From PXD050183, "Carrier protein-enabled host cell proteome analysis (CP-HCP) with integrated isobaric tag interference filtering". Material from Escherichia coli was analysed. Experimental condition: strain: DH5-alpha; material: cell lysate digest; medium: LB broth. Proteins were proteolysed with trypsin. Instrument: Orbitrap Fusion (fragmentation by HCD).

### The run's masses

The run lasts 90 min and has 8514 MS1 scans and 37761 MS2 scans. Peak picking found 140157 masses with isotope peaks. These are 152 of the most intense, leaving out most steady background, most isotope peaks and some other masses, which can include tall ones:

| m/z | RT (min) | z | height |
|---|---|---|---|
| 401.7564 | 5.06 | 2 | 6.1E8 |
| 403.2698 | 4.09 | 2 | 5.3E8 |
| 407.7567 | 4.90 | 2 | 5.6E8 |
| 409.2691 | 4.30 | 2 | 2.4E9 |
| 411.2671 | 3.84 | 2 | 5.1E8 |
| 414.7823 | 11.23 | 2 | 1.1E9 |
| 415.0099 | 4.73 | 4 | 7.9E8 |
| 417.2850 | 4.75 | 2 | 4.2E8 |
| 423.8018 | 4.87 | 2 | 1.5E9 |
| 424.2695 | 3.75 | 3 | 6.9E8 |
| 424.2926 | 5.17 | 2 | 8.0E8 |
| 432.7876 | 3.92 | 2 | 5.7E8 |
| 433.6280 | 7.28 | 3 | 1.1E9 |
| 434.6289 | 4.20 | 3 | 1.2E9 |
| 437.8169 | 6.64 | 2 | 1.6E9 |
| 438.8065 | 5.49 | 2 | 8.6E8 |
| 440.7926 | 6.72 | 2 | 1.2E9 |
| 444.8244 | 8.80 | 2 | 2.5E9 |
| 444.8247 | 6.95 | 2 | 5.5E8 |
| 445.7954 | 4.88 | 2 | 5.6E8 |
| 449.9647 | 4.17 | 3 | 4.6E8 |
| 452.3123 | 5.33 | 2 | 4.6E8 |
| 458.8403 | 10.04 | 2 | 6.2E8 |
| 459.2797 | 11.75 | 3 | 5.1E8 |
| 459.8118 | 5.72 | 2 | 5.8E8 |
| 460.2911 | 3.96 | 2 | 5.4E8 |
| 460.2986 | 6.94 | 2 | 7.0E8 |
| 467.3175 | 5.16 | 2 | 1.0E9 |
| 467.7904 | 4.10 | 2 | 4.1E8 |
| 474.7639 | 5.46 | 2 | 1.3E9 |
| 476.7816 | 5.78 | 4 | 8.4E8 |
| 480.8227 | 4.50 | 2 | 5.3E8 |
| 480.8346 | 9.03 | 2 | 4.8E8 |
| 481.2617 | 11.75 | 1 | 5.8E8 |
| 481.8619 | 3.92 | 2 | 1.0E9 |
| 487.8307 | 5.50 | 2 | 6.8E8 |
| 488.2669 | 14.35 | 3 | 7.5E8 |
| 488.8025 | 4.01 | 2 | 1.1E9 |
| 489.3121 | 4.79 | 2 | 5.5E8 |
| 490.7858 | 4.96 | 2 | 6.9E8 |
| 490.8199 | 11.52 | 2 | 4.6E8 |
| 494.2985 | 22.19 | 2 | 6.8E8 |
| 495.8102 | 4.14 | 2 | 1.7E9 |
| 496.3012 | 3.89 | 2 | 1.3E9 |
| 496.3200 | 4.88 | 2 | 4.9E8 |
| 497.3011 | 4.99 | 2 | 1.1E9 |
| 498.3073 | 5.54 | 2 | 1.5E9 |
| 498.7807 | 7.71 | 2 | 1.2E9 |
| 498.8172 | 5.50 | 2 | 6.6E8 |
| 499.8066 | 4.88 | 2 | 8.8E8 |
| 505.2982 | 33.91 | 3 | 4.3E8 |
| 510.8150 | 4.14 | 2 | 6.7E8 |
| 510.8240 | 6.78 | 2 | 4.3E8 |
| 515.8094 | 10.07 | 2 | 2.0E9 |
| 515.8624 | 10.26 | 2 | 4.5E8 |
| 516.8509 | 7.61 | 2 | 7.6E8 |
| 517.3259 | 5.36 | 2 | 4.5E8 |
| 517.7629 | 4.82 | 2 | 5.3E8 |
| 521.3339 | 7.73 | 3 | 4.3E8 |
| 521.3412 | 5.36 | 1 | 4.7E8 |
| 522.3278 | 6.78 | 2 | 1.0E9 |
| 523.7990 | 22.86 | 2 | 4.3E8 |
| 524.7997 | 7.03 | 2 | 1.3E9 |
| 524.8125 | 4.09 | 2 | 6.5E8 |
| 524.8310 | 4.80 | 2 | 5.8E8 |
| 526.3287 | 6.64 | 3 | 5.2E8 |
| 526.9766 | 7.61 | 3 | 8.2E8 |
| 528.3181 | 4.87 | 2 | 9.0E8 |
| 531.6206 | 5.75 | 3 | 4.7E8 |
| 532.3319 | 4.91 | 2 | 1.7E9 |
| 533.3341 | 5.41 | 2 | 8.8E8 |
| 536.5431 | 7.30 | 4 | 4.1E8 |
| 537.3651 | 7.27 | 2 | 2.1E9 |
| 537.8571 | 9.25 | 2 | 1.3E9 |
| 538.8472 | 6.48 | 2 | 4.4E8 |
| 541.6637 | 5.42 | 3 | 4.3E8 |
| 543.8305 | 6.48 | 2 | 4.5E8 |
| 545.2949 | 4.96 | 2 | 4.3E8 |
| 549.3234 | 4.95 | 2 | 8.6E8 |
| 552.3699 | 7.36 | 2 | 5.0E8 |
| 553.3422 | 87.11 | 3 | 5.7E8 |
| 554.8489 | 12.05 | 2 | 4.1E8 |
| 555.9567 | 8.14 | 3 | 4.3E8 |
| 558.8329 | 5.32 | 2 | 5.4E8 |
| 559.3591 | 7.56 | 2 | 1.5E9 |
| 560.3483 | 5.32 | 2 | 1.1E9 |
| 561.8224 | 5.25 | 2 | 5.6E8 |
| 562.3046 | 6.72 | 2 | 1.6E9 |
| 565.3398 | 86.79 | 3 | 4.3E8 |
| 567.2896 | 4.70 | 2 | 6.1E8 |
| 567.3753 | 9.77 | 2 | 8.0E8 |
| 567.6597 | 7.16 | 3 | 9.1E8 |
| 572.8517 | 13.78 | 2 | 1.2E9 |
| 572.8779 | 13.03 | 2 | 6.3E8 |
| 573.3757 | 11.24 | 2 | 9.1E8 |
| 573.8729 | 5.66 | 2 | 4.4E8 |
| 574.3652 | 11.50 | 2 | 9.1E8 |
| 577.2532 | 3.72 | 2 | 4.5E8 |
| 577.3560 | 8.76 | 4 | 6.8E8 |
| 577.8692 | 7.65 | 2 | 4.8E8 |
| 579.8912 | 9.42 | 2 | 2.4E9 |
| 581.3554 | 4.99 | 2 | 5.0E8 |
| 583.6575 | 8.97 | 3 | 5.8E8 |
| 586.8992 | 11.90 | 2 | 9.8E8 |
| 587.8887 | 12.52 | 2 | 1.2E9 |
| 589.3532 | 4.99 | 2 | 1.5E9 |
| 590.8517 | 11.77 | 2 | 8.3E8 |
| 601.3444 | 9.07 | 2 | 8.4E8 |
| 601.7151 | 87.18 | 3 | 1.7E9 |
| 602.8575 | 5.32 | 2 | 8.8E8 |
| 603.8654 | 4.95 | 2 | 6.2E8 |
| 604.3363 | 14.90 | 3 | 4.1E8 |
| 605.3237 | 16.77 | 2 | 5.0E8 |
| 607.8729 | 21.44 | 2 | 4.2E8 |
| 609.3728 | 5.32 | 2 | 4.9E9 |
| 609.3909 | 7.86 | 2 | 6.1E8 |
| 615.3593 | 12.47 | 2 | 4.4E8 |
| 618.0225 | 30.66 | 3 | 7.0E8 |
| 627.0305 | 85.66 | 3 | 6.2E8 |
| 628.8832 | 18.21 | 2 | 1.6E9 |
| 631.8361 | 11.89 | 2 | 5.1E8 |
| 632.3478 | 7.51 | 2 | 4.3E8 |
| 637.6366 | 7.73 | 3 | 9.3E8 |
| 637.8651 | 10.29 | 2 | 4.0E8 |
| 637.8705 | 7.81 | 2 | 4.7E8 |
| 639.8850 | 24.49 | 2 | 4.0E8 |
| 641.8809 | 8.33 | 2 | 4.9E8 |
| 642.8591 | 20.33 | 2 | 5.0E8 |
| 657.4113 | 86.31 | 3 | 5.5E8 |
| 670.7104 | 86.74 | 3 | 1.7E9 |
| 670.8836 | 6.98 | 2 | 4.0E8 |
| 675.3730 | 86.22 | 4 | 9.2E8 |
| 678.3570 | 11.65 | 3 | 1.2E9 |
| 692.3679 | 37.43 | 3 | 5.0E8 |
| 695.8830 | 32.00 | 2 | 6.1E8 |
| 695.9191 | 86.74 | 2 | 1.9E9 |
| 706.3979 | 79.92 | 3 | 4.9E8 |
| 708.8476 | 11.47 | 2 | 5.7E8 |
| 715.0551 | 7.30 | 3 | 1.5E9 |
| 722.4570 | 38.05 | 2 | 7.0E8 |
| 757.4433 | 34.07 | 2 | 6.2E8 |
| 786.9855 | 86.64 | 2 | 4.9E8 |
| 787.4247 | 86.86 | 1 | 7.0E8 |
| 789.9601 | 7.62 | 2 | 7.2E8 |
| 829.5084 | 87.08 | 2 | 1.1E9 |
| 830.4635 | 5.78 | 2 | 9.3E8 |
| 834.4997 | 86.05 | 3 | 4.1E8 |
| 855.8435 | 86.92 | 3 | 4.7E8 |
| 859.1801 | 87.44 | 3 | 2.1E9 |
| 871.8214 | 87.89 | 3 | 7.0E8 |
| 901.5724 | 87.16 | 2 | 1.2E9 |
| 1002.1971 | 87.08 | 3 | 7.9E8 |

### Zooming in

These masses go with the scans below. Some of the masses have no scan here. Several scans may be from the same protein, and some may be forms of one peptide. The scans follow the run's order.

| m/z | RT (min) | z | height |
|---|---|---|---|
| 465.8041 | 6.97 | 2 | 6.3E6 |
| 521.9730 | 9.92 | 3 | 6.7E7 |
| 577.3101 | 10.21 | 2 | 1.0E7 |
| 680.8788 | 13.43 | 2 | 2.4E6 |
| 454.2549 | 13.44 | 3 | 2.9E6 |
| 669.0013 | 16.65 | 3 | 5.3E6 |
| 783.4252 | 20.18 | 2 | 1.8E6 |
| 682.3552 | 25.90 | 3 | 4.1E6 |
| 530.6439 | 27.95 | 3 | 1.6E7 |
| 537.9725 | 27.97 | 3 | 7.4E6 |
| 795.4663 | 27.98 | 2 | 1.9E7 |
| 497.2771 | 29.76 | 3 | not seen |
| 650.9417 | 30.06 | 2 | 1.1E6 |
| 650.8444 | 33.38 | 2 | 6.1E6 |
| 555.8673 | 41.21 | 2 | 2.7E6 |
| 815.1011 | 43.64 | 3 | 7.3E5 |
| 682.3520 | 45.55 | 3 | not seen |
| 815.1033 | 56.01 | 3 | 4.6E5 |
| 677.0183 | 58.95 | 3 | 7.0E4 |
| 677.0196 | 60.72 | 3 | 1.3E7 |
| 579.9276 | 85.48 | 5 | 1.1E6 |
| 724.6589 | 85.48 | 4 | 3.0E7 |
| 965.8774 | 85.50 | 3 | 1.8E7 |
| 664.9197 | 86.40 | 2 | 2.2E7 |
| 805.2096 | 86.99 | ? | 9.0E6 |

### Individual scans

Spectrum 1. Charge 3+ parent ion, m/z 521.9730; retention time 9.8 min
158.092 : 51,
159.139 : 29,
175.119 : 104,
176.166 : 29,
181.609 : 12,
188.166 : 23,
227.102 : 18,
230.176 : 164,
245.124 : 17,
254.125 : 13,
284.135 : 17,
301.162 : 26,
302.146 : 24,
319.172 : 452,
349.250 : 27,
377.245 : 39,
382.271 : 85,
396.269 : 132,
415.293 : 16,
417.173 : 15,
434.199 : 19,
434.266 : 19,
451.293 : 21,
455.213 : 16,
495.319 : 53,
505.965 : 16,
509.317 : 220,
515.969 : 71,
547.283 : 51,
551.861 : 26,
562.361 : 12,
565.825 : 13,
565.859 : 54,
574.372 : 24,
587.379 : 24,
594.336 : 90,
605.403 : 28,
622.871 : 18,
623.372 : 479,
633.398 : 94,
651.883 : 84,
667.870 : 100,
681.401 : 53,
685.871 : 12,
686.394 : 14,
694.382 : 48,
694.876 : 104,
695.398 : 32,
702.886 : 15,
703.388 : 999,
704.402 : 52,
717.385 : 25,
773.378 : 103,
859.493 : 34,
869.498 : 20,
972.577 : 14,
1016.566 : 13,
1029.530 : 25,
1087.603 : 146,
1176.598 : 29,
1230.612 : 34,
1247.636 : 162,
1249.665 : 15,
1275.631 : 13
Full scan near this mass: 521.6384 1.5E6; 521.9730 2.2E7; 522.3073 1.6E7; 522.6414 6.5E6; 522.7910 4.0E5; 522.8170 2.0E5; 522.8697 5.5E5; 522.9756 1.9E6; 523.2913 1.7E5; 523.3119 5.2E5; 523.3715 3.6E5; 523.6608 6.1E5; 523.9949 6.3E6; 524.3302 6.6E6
Interpretation: (tmt)-FGK(tmt)PEIDGSR [99%]
Assigned peaks: y1 175.12; y3 319.17; y4 434.20; y5 547.28; y7 773.38; y8++ 565.83; y9++ 594.34; b1 377.25; b2 434.27; b3++ 396.27; b5++ 509.32; b6++ 565.86; b7++ 623.37; b8++ 651.88; b9++ 695.40; y1-NH3 158.09; y2-NH3 245.12; y3-H2O 301.16; y3-NH3 302.15; y4-NH3 417.17; b9-H2O++ 686.39; a1 349.25; precursor-H2O+++ 515.97; int(PE) 227.10; int(GK(tmt)) 415.29; int(PEID) 455.21

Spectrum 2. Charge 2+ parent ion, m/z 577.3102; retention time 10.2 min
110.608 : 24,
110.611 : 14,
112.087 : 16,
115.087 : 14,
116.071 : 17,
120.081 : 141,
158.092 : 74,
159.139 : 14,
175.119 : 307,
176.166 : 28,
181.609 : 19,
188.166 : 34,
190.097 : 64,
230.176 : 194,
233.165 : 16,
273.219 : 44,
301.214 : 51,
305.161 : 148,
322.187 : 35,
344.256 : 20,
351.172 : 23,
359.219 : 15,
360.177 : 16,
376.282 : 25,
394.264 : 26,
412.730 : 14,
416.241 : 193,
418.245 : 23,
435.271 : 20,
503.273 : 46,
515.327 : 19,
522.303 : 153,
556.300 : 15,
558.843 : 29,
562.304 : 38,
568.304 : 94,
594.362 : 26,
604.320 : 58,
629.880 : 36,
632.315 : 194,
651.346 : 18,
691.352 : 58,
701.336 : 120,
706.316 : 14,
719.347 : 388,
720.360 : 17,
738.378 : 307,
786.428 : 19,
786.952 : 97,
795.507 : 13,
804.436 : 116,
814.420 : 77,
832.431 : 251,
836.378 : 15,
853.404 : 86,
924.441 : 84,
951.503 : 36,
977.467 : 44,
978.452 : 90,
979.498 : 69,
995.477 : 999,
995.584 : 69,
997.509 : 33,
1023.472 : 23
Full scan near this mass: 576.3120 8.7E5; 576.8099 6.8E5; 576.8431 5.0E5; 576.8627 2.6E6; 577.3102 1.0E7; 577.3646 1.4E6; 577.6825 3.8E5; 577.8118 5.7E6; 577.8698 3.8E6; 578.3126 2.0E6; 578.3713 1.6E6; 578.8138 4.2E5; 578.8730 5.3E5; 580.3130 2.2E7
Interpretation: (tmt)-ADSESLFR [99%]
Assigned peaks: y1 175.12; y2 322.19; y3 435.27; y4 522.30; y5 651.35; y6 738.38; y7 853.40; b4 632.32; b5 719.35; b6 832.43; b7 979.50; y1-NH3 158.09; y2-NH3 305.16; y3-NH3 418.25; y7-NH3 836.38; b5-H2O 701.34; b6-H2O 814.42; a7 951.50; precursor-H2O++ 568.30; imm. R-NH3 112.09; imm. F 120.08

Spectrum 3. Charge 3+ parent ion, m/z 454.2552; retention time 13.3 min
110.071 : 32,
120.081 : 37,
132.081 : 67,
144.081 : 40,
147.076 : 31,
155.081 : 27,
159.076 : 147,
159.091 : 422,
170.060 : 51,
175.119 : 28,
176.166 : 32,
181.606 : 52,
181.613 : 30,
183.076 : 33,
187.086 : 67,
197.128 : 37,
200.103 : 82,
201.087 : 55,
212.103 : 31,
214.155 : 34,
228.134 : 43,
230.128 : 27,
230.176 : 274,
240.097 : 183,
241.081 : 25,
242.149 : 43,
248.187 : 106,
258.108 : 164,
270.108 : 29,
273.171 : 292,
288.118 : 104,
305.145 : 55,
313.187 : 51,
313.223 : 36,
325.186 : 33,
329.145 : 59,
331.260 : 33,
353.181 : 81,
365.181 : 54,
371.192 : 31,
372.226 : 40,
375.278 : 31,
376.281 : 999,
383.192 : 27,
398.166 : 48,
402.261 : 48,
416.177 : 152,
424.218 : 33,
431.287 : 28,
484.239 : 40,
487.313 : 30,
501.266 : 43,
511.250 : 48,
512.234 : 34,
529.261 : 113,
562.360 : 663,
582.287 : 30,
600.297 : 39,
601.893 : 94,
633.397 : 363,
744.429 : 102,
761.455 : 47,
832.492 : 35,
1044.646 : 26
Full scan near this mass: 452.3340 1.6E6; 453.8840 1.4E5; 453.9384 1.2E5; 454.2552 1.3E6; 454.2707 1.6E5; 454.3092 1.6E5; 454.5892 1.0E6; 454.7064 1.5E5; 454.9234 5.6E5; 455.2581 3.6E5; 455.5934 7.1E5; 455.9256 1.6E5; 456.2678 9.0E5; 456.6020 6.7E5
Interpretation: SAEQLAQAWK(tmt) [99%]
Assigned peaks: y1 376.28; y2 562.36; y3 633.40; y4 761.46; y5 832.49; b2 159.08; b3 288.12; b4 416.18; b5 529.26; b6 600.30; y2-NH3++ 273.17; y4-NH3 744.43; b3-H2O 270.11; b4-H2O 398.17; b5-H2O 511.25; b5-NH3 512.23; b6-H2O 582.29; a5 501.27; int(AE-H2O) 183.08; int(AQ) 200.10; int(AE) 201.09; int(QL-CO) 214.16; int(EQ-H2O) 240.10; int(QL) 242.15; int(EQ) 258.11; int(QLA) 313.19; int(AEQ) 329.15; int(EQL-H2O) 353.18; int(EQL) 371.19; imm. W 159.09

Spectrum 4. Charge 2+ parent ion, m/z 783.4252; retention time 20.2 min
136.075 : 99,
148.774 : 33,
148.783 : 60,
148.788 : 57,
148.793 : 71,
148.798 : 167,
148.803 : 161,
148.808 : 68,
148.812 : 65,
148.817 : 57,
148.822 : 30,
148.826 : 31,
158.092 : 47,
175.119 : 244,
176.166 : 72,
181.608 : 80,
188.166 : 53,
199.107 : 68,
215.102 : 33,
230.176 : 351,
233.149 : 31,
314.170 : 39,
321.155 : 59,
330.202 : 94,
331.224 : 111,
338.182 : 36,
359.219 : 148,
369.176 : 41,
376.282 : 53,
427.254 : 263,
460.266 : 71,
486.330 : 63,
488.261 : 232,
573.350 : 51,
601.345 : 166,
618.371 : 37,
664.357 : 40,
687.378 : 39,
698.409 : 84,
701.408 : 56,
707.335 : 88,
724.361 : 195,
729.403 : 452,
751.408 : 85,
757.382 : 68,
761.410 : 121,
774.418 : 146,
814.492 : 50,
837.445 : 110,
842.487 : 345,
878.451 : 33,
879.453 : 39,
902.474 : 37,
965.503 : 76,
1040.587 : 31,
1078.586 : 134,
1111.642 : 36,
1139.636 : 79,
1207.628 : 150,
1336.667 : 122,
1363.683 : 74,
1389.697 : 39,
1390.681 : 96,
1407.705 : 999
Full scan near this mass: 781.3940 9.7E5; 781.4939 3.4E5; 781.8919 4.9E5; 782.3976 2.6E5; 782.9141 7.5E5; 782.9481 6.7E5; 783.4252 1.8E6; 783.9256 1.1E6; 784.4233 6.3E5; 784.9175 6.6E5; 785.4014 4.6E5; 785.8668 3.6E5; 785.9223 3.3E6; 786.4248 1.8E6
Interpretation: (tmt)-EELQLPTSTYR [99%]
Assigned peaks: y1 175.12; y2 338.18; y6 724.36; y7 837.45; y8 965.50; y9 1078.59; y10 1207.63; b2 488.26; b3 601.35; b4 729.40; b5 842.49; b7 1040.59; y1-NH3 158.09; y2-NH3 321.16; y6-NH3 707.34; a2 460.27; a3 573.35; a5 814.49; precursor-H2O++ 774.42; int(PT) 199.11; imm. Y 136.08

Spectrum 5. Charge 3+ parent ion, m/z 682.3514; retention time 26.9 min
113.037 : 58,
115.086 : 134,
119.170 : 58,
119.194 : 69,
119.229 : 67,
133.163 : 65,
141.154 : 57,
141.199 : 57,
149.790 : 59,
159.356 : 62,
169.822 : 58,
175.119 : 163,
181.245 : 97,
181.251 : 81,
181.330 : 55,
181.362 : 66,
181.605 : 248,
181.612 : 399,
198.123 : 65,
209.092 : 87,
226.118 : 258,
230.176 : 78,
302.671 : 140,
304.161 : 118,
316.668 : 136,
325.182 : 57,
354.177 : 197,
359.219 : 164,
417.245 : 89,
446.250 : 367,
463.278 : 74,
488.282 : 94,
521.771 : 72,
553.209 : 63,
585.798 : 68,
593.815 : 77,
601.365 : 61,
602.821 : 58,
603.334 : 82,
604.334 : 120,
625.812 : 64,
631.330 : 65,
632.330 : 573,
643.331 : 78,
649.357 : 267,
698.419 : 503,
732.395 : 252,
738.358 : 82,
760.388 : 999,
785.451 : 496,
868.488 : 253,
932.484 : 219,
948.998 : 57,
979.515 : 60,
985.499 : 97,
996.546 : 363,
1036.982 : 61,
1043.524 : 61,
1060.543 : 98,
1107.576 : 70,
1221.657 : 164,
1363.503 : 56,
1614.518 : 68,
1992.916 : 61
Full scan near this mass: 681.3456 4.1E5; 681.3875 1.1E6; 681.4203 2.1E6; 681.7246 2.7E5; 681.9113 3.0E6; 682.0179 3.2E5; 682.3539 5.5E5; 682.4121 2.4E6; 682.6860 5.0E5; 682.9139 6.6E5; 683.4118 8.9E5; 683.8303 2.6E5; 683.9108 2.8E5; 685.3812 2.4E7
Interpretation: (tmt)-ESWQPQQM(ox)SPLALER [99%]
Assigned peaks: y1 175.12; y2 304.16; y3 417.25; y4 488.28; y5 601.37; y6 698.42; y7 785.45; y8 932.48; y9 1060.54; y11++ 643.33; b3 632.33; b4 760.39; b6 985.50; y8-CH4SO 868.49; y9-CH4SO 996.55; y9-NH3 1043.52; y9-H2O++ 521.77; y10-H2O++ 585.80; y11-CH4SO 1221.66; a3 604.33; int(QP-CO) 198.12; int(QP) 226.12; int(QPQ) 354.18

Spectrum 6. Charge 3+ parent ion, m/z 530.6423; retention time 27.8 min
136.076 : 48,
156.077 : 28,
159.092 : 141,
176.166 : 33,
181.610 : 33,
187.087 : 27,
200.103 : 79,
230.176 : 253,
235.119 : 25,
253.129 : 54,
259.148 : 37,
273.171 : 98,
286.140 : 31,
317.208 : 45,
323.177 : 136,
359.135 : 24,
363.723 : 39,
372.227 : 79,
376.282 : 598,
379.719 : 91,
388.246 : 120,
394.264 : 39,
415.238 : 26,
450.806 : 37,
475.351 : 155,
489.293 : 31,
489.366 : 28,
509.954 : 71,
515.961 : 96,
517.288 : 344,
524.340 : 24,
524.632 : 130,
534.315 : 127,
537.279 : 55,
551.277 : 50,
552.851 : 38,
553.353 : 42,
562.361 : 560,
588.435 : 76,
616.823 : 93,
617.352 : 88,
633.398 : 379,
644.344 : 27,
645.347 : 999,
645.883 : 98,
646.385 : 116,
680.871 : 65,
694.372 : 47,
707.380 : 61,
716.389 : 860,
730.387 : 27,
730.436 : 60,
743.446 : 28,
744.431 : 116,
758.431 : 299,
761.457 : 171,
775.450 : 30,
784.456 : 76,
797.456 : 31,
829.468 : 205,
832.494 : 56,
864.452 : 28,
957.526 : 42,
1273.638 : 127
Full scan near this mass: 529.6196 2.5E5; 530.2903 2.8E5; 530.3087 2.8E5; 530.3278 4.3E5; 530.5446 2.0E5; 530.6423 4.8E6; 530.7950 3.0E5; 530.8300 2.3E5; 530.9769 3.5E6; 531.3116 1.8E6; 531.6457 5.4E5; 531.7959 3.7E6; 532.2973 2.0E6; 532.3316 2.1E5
Against scan 3, the neutral mass is about 229.16 Da heavier. Shared peaks include that scan's y1, y2, y3, y4 and y5. Shifted by that mass: scan 3's b2 to 388.25, b3 to 517.29, b4 to 645.35, b5 to 758.43, b6 to 829.47.
Interpretation: (tmt)-SAEQLAQAWK(tmt) [99%]
Assigned peaks: y1 376.28; y2 562.36; y3 633.40; y4 761.46; y5 832.49; b1 317.21; b2 388.25; b3 517.29; b4 645.35; b5 758.43; b6 829.47; b7 957.53; y2-NH3++ 273.17; y4-H2O 743.45; y4-NH3 744.43; a3 489.29; a4 617.35; a5 730.44; int(AQ) 200.10; imm. W 159.09

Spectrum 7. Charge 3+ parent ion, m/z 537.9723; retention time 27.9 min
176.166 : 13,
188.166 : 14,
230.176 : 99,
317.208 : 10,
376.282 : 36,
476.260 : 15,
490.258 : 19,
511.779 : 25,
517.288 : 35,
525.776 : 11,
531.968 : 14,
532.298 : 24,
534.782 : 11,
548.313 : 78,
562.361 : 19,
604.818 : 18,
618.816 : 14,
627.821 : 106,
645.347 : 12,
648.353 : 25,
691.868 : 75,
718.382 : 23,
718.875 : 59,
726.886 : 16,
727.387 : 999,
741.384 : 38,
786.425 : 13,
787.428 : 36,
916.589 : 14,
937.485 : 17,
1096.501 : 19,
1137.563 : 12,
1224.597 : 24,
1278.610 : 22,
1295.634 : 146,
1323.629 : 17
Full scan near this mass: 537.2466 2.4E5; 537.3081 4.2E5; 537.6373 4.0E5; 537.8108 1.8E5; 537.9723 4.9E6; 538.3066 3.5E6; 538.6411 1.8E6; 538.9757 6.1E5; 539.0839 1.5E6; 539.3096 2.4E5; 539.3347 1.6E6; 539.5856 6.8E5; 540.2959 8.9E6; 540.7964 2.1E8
Interpretation: none found

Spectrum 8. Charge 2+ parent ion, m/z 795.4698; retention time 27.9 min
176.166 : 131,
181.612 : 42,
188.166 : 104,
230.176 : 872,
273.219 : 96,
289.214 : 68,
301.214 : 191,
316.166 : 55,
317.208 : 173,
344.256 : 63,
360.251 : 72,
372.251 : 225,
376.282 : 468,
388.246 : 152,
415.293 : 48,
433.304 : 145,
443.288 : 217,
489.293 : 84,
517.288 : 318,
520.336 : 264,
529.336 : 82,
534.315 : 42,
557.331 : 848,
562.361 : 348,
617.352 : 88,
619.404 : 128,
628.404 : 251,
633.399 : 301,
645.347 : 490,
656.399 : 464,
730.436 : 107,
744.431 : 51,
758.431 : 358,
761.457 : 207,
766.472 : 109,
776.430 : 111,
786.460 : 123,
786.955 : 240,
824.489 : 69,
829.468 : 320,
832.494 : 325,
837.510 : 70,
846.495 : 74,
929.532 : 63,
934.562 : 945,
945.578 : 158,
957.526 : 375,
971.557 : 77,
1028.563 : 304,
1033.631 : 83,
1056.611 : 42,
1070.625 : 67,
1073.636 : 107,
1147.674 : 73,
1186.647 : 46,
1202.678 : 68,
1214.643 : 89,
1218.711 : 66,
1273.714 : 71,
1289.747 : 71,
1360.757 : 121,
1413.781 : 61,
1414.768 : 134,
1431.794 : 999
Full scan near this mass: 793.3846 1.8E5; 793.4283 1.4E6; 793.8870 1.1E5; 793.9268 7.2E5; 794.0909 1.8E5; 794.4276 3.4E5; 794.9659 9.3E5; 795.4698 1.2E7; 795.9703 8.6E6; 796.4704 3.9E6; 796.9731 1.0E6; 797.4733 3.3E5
The same neutral mass as scan 6, in a different charge state and at about the same time. The peaks in common include scan 6's b5, b6, b7, y1, y2, y3, y4 and y5.
Interpretation: (tmt)-SAEQLAQAWK(tmt) [90%]
Assigned peaks: y1 376.28; y2 562.36; y3 633.40; y4 761.46; y5 832.49; y6 945.58; y7 1073.64; y8 1202.68; y9 1273.71; b1 317.21; b2 388.25; b3 517.29; b4 645.35; b5 758.43; b6 829.47; b7 957.53; b8 1028.56; b9 1214.64; y4-NH3 744.43; y7-NH3 1056.61; a1 289.21; a2 360.25; a3 489.29; a4 617.35; a5 730.44; a7 929.53; a9 1186.65; precursor-H2O++ 786.46; precursor-NH3++ 786.96

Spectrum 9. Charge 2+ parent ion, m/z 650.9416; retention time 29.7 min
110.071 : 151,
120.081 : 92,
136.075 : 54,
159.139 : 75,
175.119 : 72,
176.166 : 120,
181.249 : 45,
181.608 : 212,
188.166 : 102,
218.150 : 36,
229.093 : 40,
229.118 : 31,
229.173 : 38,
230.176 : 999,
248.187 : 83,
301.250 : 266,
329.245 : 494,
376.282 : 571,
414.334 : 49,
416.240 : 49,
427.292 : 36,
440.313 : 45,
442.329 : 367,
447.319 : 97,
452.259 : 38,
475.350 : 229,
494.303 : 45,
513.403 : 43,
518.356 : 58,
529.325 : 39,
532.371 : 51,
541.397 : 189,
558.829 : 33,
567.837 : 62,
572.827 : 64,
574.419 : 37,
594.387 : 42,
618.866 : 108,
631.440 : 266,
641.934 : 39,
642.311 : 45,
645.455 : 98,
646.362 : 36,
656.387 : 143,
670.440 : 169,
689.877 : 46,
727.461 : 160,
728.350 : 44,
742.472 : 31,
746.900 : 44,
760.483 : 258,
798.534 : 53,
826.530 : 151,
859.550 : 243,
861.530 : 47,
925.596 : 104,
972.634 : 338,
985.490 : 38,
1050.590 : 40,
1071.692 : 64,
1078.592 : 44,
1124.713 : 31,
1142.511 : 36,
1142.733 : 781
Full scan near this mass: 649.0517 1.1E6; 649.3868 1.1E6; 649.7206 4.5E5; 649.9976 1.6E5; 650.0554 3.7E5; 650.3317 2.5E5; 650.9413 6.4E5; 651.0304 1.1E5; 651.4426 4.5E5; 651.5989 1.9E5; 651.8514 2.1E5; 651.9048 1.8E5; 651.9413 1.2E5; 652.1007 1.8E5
Interpretation: (tmt)-VIVEGVVK(tmt) [99%]
Assigned peaks: y1 376.28; y2 475.35; y3 574.42; y4 631.44; y5 760.48; y6 859.55; y7 972.63; b1 329.25; b2 442.33; b3 541.40; b4 670.44; b5 727.46; b6 826.53; b7 925.60; y5-H2O 742.47; a1 301.25; a2 414.33; a3 513.40; a6 798.53; precursor-H2O++ 641.93

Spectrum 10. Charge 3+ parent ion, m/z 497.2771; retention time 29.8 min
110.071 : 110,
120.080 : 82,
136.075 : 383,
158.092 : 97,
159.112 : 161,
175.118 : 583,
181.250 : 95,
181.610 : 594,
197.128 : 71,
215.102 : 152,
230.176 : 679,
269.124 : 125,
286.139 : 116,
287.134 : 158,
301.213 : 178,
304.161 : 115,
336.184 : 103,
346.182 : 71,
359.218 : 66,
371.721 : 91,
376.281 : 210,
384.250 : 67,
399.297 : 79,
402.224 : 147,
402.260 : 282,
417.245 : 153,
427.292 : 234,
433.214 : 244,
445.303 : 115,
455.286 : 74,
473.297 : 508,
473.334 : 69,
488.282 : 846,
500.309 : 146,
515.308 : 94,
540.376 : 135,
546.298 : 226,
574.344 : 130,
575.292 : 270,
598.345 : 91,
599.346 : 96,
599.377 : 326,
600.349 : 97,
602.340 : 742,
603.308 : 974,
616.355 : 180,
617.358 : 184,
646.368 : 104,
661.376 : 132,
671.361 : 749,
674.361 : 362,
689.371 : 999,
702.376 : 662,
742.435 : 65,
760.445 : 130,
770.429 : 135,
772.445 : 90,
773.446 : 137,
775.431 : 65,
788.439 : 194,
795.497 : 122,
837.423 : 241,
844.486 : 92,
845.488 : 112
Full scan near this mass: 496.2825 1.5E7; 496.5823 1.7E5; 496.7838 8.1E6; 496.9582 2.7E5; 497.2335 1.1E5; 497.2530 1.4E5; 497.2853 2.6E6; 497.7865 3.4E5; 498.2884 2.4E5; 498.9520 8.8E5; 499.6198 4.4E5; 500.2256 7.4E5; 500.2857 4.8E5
Interpretation: (tmt)-ATAESVVDAIER [99%]
Assigned peaks: y1 175.12; y2 304.16; y3 417.25; y4 488.28; y5 603.31; y6 702.38; b1 301.21; b2 402.26; b3 473.30; b4 602.34; b5 689.37; b6 788.44; y1-NH3 158.09; y2-NH3 287.13; b2-H2O 384.25; b3-H2O 455.29; b5-H2O 671.36; b6-H2O 770.43; a3 445.30; a4 574.34; a5 661.38; a6 760.45; int(VD) 215.10; int(VDA) 286.14

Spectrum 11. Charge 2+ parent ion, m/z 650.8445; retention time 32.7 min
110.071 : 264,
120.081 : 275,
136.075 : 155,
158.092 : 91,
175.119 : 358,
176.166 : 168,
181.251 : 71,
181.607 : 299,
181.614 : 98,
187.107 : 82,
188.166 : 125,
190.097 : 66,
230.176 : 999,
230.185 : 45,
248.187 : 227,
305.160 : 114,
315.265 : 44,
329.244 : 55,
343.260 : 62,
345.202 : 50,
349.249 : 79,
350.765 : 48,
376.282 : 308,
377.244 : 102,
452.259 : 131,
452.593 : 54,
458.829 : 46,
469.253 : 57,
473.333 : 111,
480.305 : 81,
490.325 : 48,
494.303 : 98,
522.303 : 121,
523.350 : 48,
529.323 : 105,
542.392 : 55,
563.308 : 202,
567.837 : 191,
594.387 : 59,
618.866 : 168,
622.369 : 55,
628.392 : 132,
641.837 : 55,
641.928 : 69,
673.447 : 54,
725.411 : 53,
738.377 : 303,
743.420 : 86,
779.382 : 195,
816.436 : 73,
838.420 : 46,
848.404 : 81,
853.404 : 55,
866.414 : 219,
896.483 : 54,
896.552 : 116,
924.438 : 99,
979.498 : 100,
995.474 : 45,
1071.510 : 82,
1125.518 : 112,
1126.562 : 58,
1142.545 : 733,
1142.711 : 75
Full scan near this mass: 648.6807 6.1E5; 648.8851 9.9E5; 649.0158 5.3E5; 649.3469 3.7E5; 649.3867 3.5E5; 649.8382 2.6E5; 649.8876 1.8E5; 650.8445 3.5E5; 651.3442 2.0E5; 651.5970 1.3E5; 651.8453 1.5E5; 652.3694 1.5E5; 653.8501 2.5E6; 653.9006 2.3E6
Against scan 2, this peptide measures about 147.07 Da heavier. The peaks in common include scan 2's y1, y4, y6 and y7. Shifted by that mass: scan 2's b4 to 779.38 (b5 here), b5 to 866.41 (b6 here), b6 to 979.50 (b7 here), b7 to 1126.56 (b8 here).
Interpretation: (tmt)-FADSESLFR [99%]
Assigned peaks: y1 175.12; y4 522.30; y6 738.38; y7 853.40; y8 924.44; b1 377.24; b3 563.31; b5 779.38; b6 866.41; b7 979.50; b8 1126.56; y1-NH3 158.09; y2-NH3 305.16; b6-H2O 848.40; a1 349.25; a6 838.42; precursor-H2O++ 641.84; imm. F 120.08

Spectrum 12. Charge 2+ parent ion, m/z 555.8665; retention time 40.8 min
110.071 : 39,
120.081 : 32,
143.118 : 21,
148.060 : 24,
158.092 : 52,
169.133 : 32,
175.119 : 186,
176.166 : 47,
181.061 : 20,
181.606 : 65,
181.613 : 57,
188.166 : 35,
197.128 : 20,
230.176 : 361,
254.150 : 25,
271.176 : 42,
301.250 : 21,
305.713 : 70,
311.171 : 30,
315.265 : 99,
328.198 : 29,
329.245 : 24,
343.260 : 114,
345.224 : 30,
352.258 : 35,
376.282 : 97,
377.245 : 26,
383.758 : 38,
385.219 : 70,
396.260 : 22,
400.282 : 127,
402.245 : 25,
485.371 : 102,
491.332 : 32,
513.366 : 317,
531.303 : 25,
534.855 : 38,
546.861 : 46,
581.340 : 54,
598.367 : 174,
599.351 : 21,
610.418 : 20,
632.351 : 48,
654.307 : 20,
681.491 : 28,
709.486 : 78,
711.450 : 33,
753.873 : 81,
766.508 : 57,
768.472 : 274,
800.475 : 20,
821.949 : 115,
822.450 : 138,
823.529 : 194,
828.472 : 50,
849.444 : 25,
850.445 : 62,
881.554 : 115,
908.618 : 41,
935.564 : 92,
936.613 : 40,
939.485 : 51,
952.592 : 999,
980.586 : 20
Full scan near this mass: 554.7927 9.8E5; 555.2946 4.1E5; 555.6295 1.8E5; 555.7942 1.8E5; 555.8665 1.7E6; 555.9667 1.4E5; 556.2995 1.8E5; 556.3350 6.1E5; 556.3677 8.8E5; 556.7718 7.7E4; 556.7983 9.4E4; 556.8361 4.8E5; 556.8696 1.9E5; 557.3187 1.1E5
Interpretation: (tmt)-LGLPVGGIR [99%]
Assigned peaks: y1 175.12; y3 345.22; y4 402.25; y6 598.37; y7 711.45; y8 768.47; b1 343.26; b2 400.28; b3 513.37; b4 610.42; b5 709.49; b6 766.51; b7 823.53; b8 936.61; y1-NH3 158.09; y2-NH3 271.18; y3-NH3 328.20; y4-NH3 385.22; y6-NH3 581.34; a1 315.27; a3 485.37; a5 681.49; a8 908.62; precursor-H2O++ 546.86; int(PV-CO) 169.13; int(PV) 197.13; int(PVG) 254.15; int(PVGG) 311.17

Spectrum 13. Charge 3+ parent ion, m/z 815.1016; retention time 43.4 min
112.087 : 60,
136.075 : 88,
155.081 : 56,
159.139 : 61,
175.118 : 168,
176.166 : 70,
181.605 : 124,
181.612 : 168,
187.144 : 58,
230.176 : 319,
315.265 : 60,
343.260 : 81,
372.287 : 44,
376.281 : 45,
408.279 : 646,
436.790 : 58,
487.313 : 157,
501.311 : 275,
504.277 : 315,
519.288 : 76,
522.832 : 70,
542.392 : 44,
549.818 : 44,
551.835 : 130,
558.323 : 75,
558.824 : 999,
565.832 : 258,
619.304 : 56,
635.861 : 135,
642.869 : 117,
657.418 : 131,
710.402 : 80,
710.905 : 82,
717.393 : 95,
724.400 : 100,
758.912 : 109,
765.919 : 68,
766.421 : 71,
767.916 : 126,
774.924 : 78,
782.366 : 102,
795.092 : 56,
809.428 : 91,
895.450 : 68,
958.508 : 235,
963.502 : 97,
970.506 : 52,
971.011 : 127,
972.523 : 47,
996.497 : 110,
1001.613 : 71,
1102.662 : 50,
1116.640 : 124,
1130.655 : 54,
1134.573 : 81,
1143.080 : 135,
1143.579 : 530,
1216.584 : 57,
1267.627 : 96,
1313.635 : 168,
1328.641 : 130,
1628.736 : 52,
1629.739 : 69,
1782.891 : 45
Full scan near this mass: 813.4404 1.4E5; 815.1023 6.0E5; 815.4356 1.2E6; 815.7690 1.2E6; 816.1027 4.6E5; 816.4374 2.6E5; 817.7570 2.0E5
Interpretation: (tmt)-LK(tmt)EGEDPGYTLYDLSER [98%]
Assigned peaks: y1 175.12; y4 504.28; y5 619.30; y6 782.37; y7 895.45; y8 996.50; y10 1216.58; y11 1313.64; b1 343.26; b6 1130.66; b6++ 565.83; b8++ 642.87; b9++ 724.40; b10++ 774.92; b13++ 970.51; b10-H2O++ 765.92; a1 315.27; precursor-NH3+++ 809.43; imm. R-NH3 112.09; imm. Y 136.08; b10-H2O++ 13C 766.42

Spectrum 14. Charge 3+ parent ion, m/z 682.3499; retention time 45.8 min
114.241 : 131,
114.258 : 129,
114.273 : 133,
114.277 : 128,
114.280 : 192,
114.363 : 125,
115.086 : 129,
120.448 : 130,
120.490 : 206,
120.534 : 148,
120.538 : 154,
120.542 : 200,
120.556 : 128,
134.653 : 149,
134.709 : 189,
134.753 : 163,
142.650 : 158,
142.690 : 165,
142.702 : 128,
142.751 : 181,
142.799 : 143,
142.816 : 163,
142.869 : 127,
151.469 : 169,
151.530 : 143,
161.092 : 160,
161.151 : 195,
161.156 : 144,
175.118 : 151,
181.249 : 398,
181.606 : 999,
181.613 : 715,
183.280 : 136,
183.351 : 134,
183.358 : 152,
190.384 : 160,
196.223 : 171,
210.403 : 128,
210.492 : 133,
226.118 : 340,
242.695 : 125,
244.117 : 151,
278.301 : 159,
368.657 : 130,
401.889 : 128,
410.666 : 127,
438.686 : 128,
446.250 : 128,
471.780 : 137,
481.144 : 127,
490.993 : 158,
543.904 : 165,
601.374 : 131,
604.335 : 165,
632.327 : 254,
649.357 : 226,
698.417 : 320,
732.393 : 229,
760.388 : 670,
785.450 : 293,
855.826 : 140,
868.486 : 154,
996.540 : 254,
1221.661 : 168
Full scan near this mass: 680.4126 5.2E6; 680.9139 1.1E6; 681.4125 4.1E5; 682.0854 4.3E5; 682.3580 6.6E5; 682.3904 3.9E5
Same precursor as scan 5, but 19 min later. Shared peaks include that scan's b3, b4, y1, y5, y6 and y7.
Interpretation: (tmt)-ESWQPQQM(ox)SPLALER [98%]
Assigned peaks: y1 175.12; y5 601.37; y6 698.42; y7 785.45; b2 446.25; b3 632.33; b4 760.39; y8-CH4SO 868.49; y11-CH4SO 1221.66; a3 604.34; a4 732.39

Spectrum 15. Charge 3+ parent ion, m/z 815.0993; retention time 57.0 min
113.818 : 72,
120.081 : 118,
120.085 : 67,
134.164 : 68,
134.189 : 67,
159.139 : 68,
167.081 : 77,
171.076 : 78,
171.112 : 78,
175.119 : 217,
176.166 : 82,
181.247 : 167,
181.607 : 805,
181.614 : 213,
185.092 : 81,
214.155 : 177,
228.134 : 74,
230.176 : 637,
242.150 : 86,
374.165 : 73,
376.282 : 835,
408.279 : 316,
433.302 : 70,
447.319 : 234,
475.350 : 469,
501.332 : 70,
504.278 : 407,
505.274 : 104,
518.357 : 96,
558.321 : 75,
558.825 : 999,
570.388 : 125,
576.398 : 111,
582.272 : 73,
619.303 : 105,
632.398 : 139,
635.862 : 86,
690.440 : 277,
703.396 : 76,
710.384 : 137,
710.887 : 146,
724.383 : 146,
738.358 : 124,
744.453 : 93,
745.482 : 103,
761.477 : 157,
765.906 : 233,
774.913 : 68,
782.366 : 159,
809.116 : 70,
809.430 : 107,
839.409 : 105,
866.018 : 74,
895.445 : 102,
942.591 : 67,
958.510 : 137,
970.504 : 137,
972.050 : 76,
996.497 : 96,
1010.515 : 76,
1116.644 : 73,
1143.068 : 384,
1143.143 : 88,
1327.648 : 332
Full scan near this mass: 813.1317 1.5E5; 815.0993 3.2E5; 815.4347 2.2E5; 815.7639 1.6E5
Same precursor as scan 13, but 14 min later. The peaks in common include that scan's b10++, b13++, y1, y4, y5, y6, y7 and y8.
Interpretation: (tmt)-LK(tmt)EGEDPGYTLYDLSER [90%]
Assigned peaks: y1 175.12; y4 504.28; y5 619.30; y6 782.37; y7 895.45; y8 996.50; b10++ 774.91; b13++ 970.50; y3-NH3 374.17; b10-H2O++ 765.91

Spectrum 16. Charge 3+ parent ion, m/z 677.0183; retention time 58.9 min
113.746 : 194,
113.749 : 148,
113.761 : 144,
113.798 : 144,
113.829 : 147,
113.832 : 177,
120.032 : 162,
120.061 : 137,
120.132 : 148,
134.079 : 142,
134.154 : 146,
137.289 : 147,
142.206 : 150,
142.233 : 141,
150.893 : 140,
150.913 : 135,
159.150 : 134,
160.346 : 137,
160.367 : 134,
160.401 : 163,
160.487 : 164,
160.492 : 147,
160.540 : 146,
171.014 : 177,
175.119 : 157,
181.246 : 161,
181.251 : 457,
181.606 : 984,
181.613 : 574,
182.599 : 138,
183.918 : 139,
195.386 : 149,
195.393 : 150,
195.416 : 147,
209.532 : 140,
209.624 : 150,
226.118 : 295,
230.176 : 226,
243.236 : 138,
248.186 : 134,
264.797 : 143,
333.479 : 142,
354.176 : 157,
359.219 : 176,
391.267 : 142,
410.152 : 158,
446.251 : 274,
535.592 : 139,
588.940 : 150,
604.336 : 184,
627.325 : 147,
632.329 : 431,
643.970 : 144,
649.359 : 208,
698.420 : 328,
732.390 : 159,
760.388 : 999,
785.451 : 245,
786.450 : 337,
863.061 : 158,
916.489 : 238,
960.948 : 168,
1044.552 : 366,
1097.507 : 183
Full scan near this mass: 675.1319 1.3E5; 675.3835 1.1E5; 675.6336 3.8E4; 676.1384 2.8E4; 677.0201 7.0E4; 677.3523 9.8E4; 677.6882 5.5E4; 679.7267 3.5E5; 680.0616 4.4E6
Against scan 14, this peptide measures about 15.99 Da lighter. Shared peaks include scan 14's b2, b3, b4, y1, y6 and y7.
Interpretation: (tmt)-ESWQPQQMSPLALER [99%]
Assigned peaks: y1 175.12; y6 698.42; y7 785.45; y8 916.49; y9 1044.55; b1 359.22; b2 446.25; b3 632.33; b4 760.39; a3 604.34; a4 732.39; int(QPQ) 354.18

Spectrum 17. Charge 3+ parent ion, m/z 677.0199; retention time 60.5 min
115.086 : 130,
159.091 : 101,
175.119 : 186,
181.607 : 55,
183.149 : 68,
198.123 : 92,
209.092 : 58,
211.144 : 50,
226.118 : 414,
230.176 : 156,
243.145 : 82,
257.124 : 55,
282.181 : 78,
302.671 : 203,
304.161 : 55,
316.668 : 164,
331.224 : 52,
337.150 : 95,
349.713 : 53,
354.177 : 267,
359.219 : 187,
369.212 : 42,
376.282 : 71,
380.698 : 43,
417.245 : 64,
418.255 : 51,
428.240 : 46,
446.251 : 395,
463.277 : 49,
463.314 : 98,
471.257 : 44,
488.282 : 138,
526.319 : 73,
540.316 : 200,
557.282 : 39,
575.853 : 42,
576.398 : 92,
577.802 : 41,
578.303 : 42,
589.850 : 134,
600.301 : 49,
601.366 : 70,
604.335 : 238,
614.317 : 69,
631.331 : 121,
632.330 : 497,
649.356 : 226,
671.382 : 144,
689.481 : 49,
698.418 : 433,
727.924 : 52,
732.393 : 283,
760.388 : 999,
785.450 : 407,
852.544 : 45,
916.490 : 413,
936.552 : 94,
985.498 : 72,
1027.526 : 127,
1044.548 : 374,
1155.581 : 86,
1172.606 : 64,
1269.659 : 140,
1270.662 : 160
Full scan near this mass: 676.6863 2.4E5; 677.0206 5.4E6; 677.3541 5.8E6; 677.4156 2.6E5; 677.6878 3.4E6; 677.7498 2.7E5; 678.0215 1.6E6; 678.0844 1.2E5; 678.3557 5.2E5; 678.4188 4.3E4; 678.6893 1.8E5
The same precursor as scan 16, but 2 min later. The peaks in common include that scan's b3, b4, y1, y6, y7, y8 and y9.
Interpretation: (tmt)-ESWQPQQMSPLALER [99%]
Assigned peaks: y1 175.12; y2 304.16; y3 417.25; y4 488.28; y5 601.37; y6 698.42; y6++ 349.71; y7 785.45; y8 916.49; y9 1044.55; y10 1172.61; y11 1269.66; b3 632.33; b4 760.39; b6 985.50; y4-NH3 471.26; y9-NH3 1027.53; y10-NH3 1155.58; y10-H2O++ 577.80; b3-H2O 614.32; int(PL-CO) 183.15; int(QP-CO) 198.12; int(PL) 211.14; int(QP) 226.12; int(QQ) 257.12; int(PLA) 282.18; int(QPQ) 354.18; int(SPLA) 369.21; imm. W 159.09; y10-H2O++ 13C 578.30; y11 13C 1270.66

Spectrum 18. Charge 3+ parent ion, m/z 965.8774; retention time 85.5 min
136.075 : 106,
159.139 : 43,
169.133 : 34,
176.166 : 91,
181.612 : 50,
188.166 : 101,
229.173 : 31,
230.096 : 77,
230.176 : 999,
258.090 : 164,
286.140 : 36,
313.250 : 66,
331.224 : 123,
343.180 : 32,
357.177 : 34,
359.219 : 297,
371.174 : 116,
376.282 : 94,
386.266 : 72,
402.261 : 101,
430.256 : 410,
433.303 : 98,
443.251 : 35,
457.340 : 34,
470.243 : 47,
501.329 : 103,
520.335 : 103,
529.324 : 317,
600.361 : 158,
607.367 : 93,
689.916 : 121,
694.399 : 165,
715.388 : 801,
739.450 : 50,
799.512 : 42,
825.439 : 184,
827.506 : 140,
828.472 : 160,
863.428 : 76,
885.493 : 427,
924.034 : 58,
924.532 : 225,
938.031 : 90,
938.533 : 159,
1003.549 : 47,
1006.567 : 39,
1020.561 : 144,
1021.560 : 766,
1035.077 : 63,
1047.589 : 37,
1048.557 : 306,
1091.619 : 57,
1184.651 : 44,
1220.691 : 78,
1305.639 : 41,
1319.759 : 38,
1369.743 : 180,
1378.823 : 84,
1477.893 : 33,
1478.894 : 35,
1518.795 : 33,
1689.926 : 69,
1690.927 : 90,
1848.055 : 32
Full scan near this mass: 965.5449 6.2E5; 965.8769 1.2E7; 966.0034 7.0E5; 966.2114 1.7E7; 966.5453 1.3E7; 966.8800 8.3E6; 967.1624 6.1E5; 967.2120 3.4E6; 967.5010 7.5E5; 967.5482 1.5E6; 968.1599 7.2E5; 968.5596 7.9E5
Interpretation: (tmt)-EAVADIGYPC(cam)IVK(tmt)PVMSSSGK(tmt) [99%]
Assigned peaks: y1 376.28; y2 433.30; y3 520.34; y4 607.37; y5 694.40; y6 825.44; y8 1021.56; y9 1378.82; y9++ 689.92; y10 1477.89; y10++ 739.45; y13 1848.06; y13++ 924.53; b1 359.22; b2 430.26; b3 529.32; b4 600.36; b5 715.39; b6 828.47; b7 885.49; b8 1048.56; b10 1305.64; b13++ 938.03; y8-H2O 1003.55; a1 331.22; a2 402.26; a3 501.33; a8 1020.56; int(PC(cam)-CO) 230.10; int(PC(cam)) 258.09; int(VAD) 286.14; int(AVAD) 357.18; int(VK(tmt)) 457.34; int(PC(cam)IVK(tmt)) 827.51; imm. Y 136.08; b13++ 13C 938.53; y10 13C 1478.89

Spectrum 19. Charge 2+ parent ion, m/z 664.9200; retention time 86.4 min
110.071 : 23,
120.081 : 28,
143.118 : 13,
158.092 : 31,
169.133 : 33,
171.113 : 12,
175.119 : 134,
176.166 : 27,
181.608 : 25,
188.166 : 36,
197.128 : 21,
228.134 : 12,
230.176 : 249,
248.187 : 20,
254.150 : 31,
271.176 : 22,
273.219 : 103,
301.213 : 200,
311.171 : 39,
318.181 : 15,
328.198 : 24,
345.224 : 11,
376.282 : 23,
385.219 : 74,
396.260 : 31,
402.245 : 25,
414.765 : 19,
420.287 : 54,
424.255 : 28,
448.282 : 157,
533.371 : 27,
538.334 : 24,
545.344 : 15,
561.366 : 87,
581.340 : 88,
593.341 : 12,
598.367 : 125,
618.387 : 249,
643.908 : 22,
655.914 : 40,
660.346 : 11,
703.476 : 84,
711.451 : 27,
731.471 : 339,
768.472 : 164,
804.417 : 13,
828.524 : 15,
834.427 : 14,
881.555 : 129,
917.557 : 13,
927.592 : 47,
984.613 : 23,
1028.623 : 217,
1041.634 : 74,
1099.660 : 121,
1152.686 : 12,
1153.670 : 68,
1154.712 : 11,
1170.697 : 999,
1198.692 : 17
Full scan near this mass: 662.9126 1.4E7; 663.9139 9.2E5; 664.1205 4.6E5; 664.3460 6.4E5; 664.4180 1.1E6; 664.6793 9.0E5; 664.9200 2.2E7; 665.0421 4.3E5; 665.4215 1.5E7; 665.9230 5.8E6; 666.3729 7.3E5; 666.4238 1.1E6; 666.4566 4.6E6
Compared with scan 12, this peptide measures about 218.11 Da heavier. The peaks in common include scan 12's y1, y3, y4, y6, y7 and y8. Moved by the same mass: that scan's b2 to 618.39 (b4 here), b3 to 731.47 (b5 here), b4 to 828.52 (b6 here), b5 to 927.59 (b7 here), b6 to 984.61 (b8 here).
Interpretation: (tmt)-AFLGLPVGGIR [99%]
Assigned peaks: y1 175.12; y3 345.22; y4 402.25; y6 598.37; y7 711.45; y8 768.47; y9 881.56; y10 1028.62; b4 618.39; b5 731.47; b6 828.52; b7 927.59; b8 984.61; b9 1041.63; b10 1154.71; y1-NH3 158.09; y2-NH3 271.18; y3-NH3 328.20; y4-NH3 385.22; y6-NH3 581.34; precursor-H2O++ 655.91; int(LG-CO) 143.12; int(PV-CO) 169.13; int(LG) 171.11; int(PV) 197.13; int(GGI) 228.13; int(PVG) 254.15; int(PVGG) 311.17; int(FLG) 318.18; int(PVGGI) 424.26; imm. F 120.08

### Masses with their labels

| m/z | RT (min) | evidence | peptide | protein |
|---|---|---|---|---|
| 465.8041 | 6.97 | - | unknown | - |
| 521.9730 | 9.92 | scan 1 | (tmt)-FGK(tmt)PEIDGSR | purT |
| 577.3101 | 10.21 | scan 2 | (tmt)-ADSESLFR | purT |
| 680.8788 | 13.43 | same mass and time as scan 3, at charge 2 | SAEQLAQAWK(tmt) | purT |
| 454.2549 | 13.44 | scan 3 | SAEQLAQAWK(tmt) | purT |
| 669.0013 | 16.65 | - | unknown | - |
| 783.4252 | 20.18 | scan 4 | (tmt)-EELQLPTSTYR | purT |
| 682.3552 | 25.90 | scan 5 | (tmt)-ESWQPQQM(ox)SPLALER | purT |
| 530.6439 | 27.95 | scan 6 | (tmt)-SAEQLAQAWK(tmt) | purT |
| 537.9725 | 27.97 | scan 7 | unknown | - |
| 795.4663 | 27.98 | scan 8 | (tmt)-SAEQLAQAWK(tmt) | purT |
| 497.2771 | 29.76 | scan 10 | (tmt)-ATAESVVDAIER | purT |
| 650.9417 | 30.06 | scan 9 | (tmt)-VIVEGVVK(tmt) | purT |
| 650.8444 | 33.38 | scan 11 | (tmt)-FADSESLFR | purT |
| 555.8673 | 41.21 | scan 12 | (tmt)-LGLPVGGIR | purT |
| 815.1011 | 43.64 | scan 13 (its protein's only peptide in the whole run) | (tmt)-LK(tmt)EGEDPGYTLYDLSER | gadA (rests on one peptide) |
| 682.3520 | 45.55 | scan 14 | (tmt)-ESWQPQQM(ox)SPLALER | purT |
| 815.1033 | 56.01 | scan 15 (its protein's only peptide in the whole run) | (tmt)-LK(tmt)EGEDPGYTLYDLSER | gadA (rests on one peptide) |
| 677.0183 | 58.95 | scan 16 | (tmt)-ESWQPQQMSPLALER | purT |
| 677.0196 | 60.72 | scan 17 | (tmt)-ESWQPQQMSPLALER | purT |
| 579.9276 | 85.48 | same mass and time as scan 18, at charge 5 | (tmt)-EAVADIGYPC(cam)IVK(tmt)PVMSSSGK(tmt) | purT |
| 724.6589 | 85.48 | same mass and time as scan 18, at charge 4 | (tmt)-EAVADIGYPC(cam)IVK(tmt)PVMSSSGK(tmt) | purT |
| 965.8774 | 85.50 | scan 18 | (tmt)-EAVADIGYPC(cam)IVK(tmt)PVMSSSGK(tmt) | purT |
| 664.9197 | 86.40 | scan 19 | (tmt)-AFLGLPVGGIR | purT |
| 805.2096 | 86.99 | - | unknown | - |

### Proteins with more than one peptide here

- Scans 1, 2, 3, 4, 5, 6, 8, 9, 10, 11, 12, 14, 16, 17, 18 and 19: 11 peptides of Formate-dependent phosphoribosylglycinamide formyltransferase (purT, P33221). These scans cover residues 123-163, 170-179, 192-199, 232-246, 306-316, 353-362 and 369-380 of its 392 residues.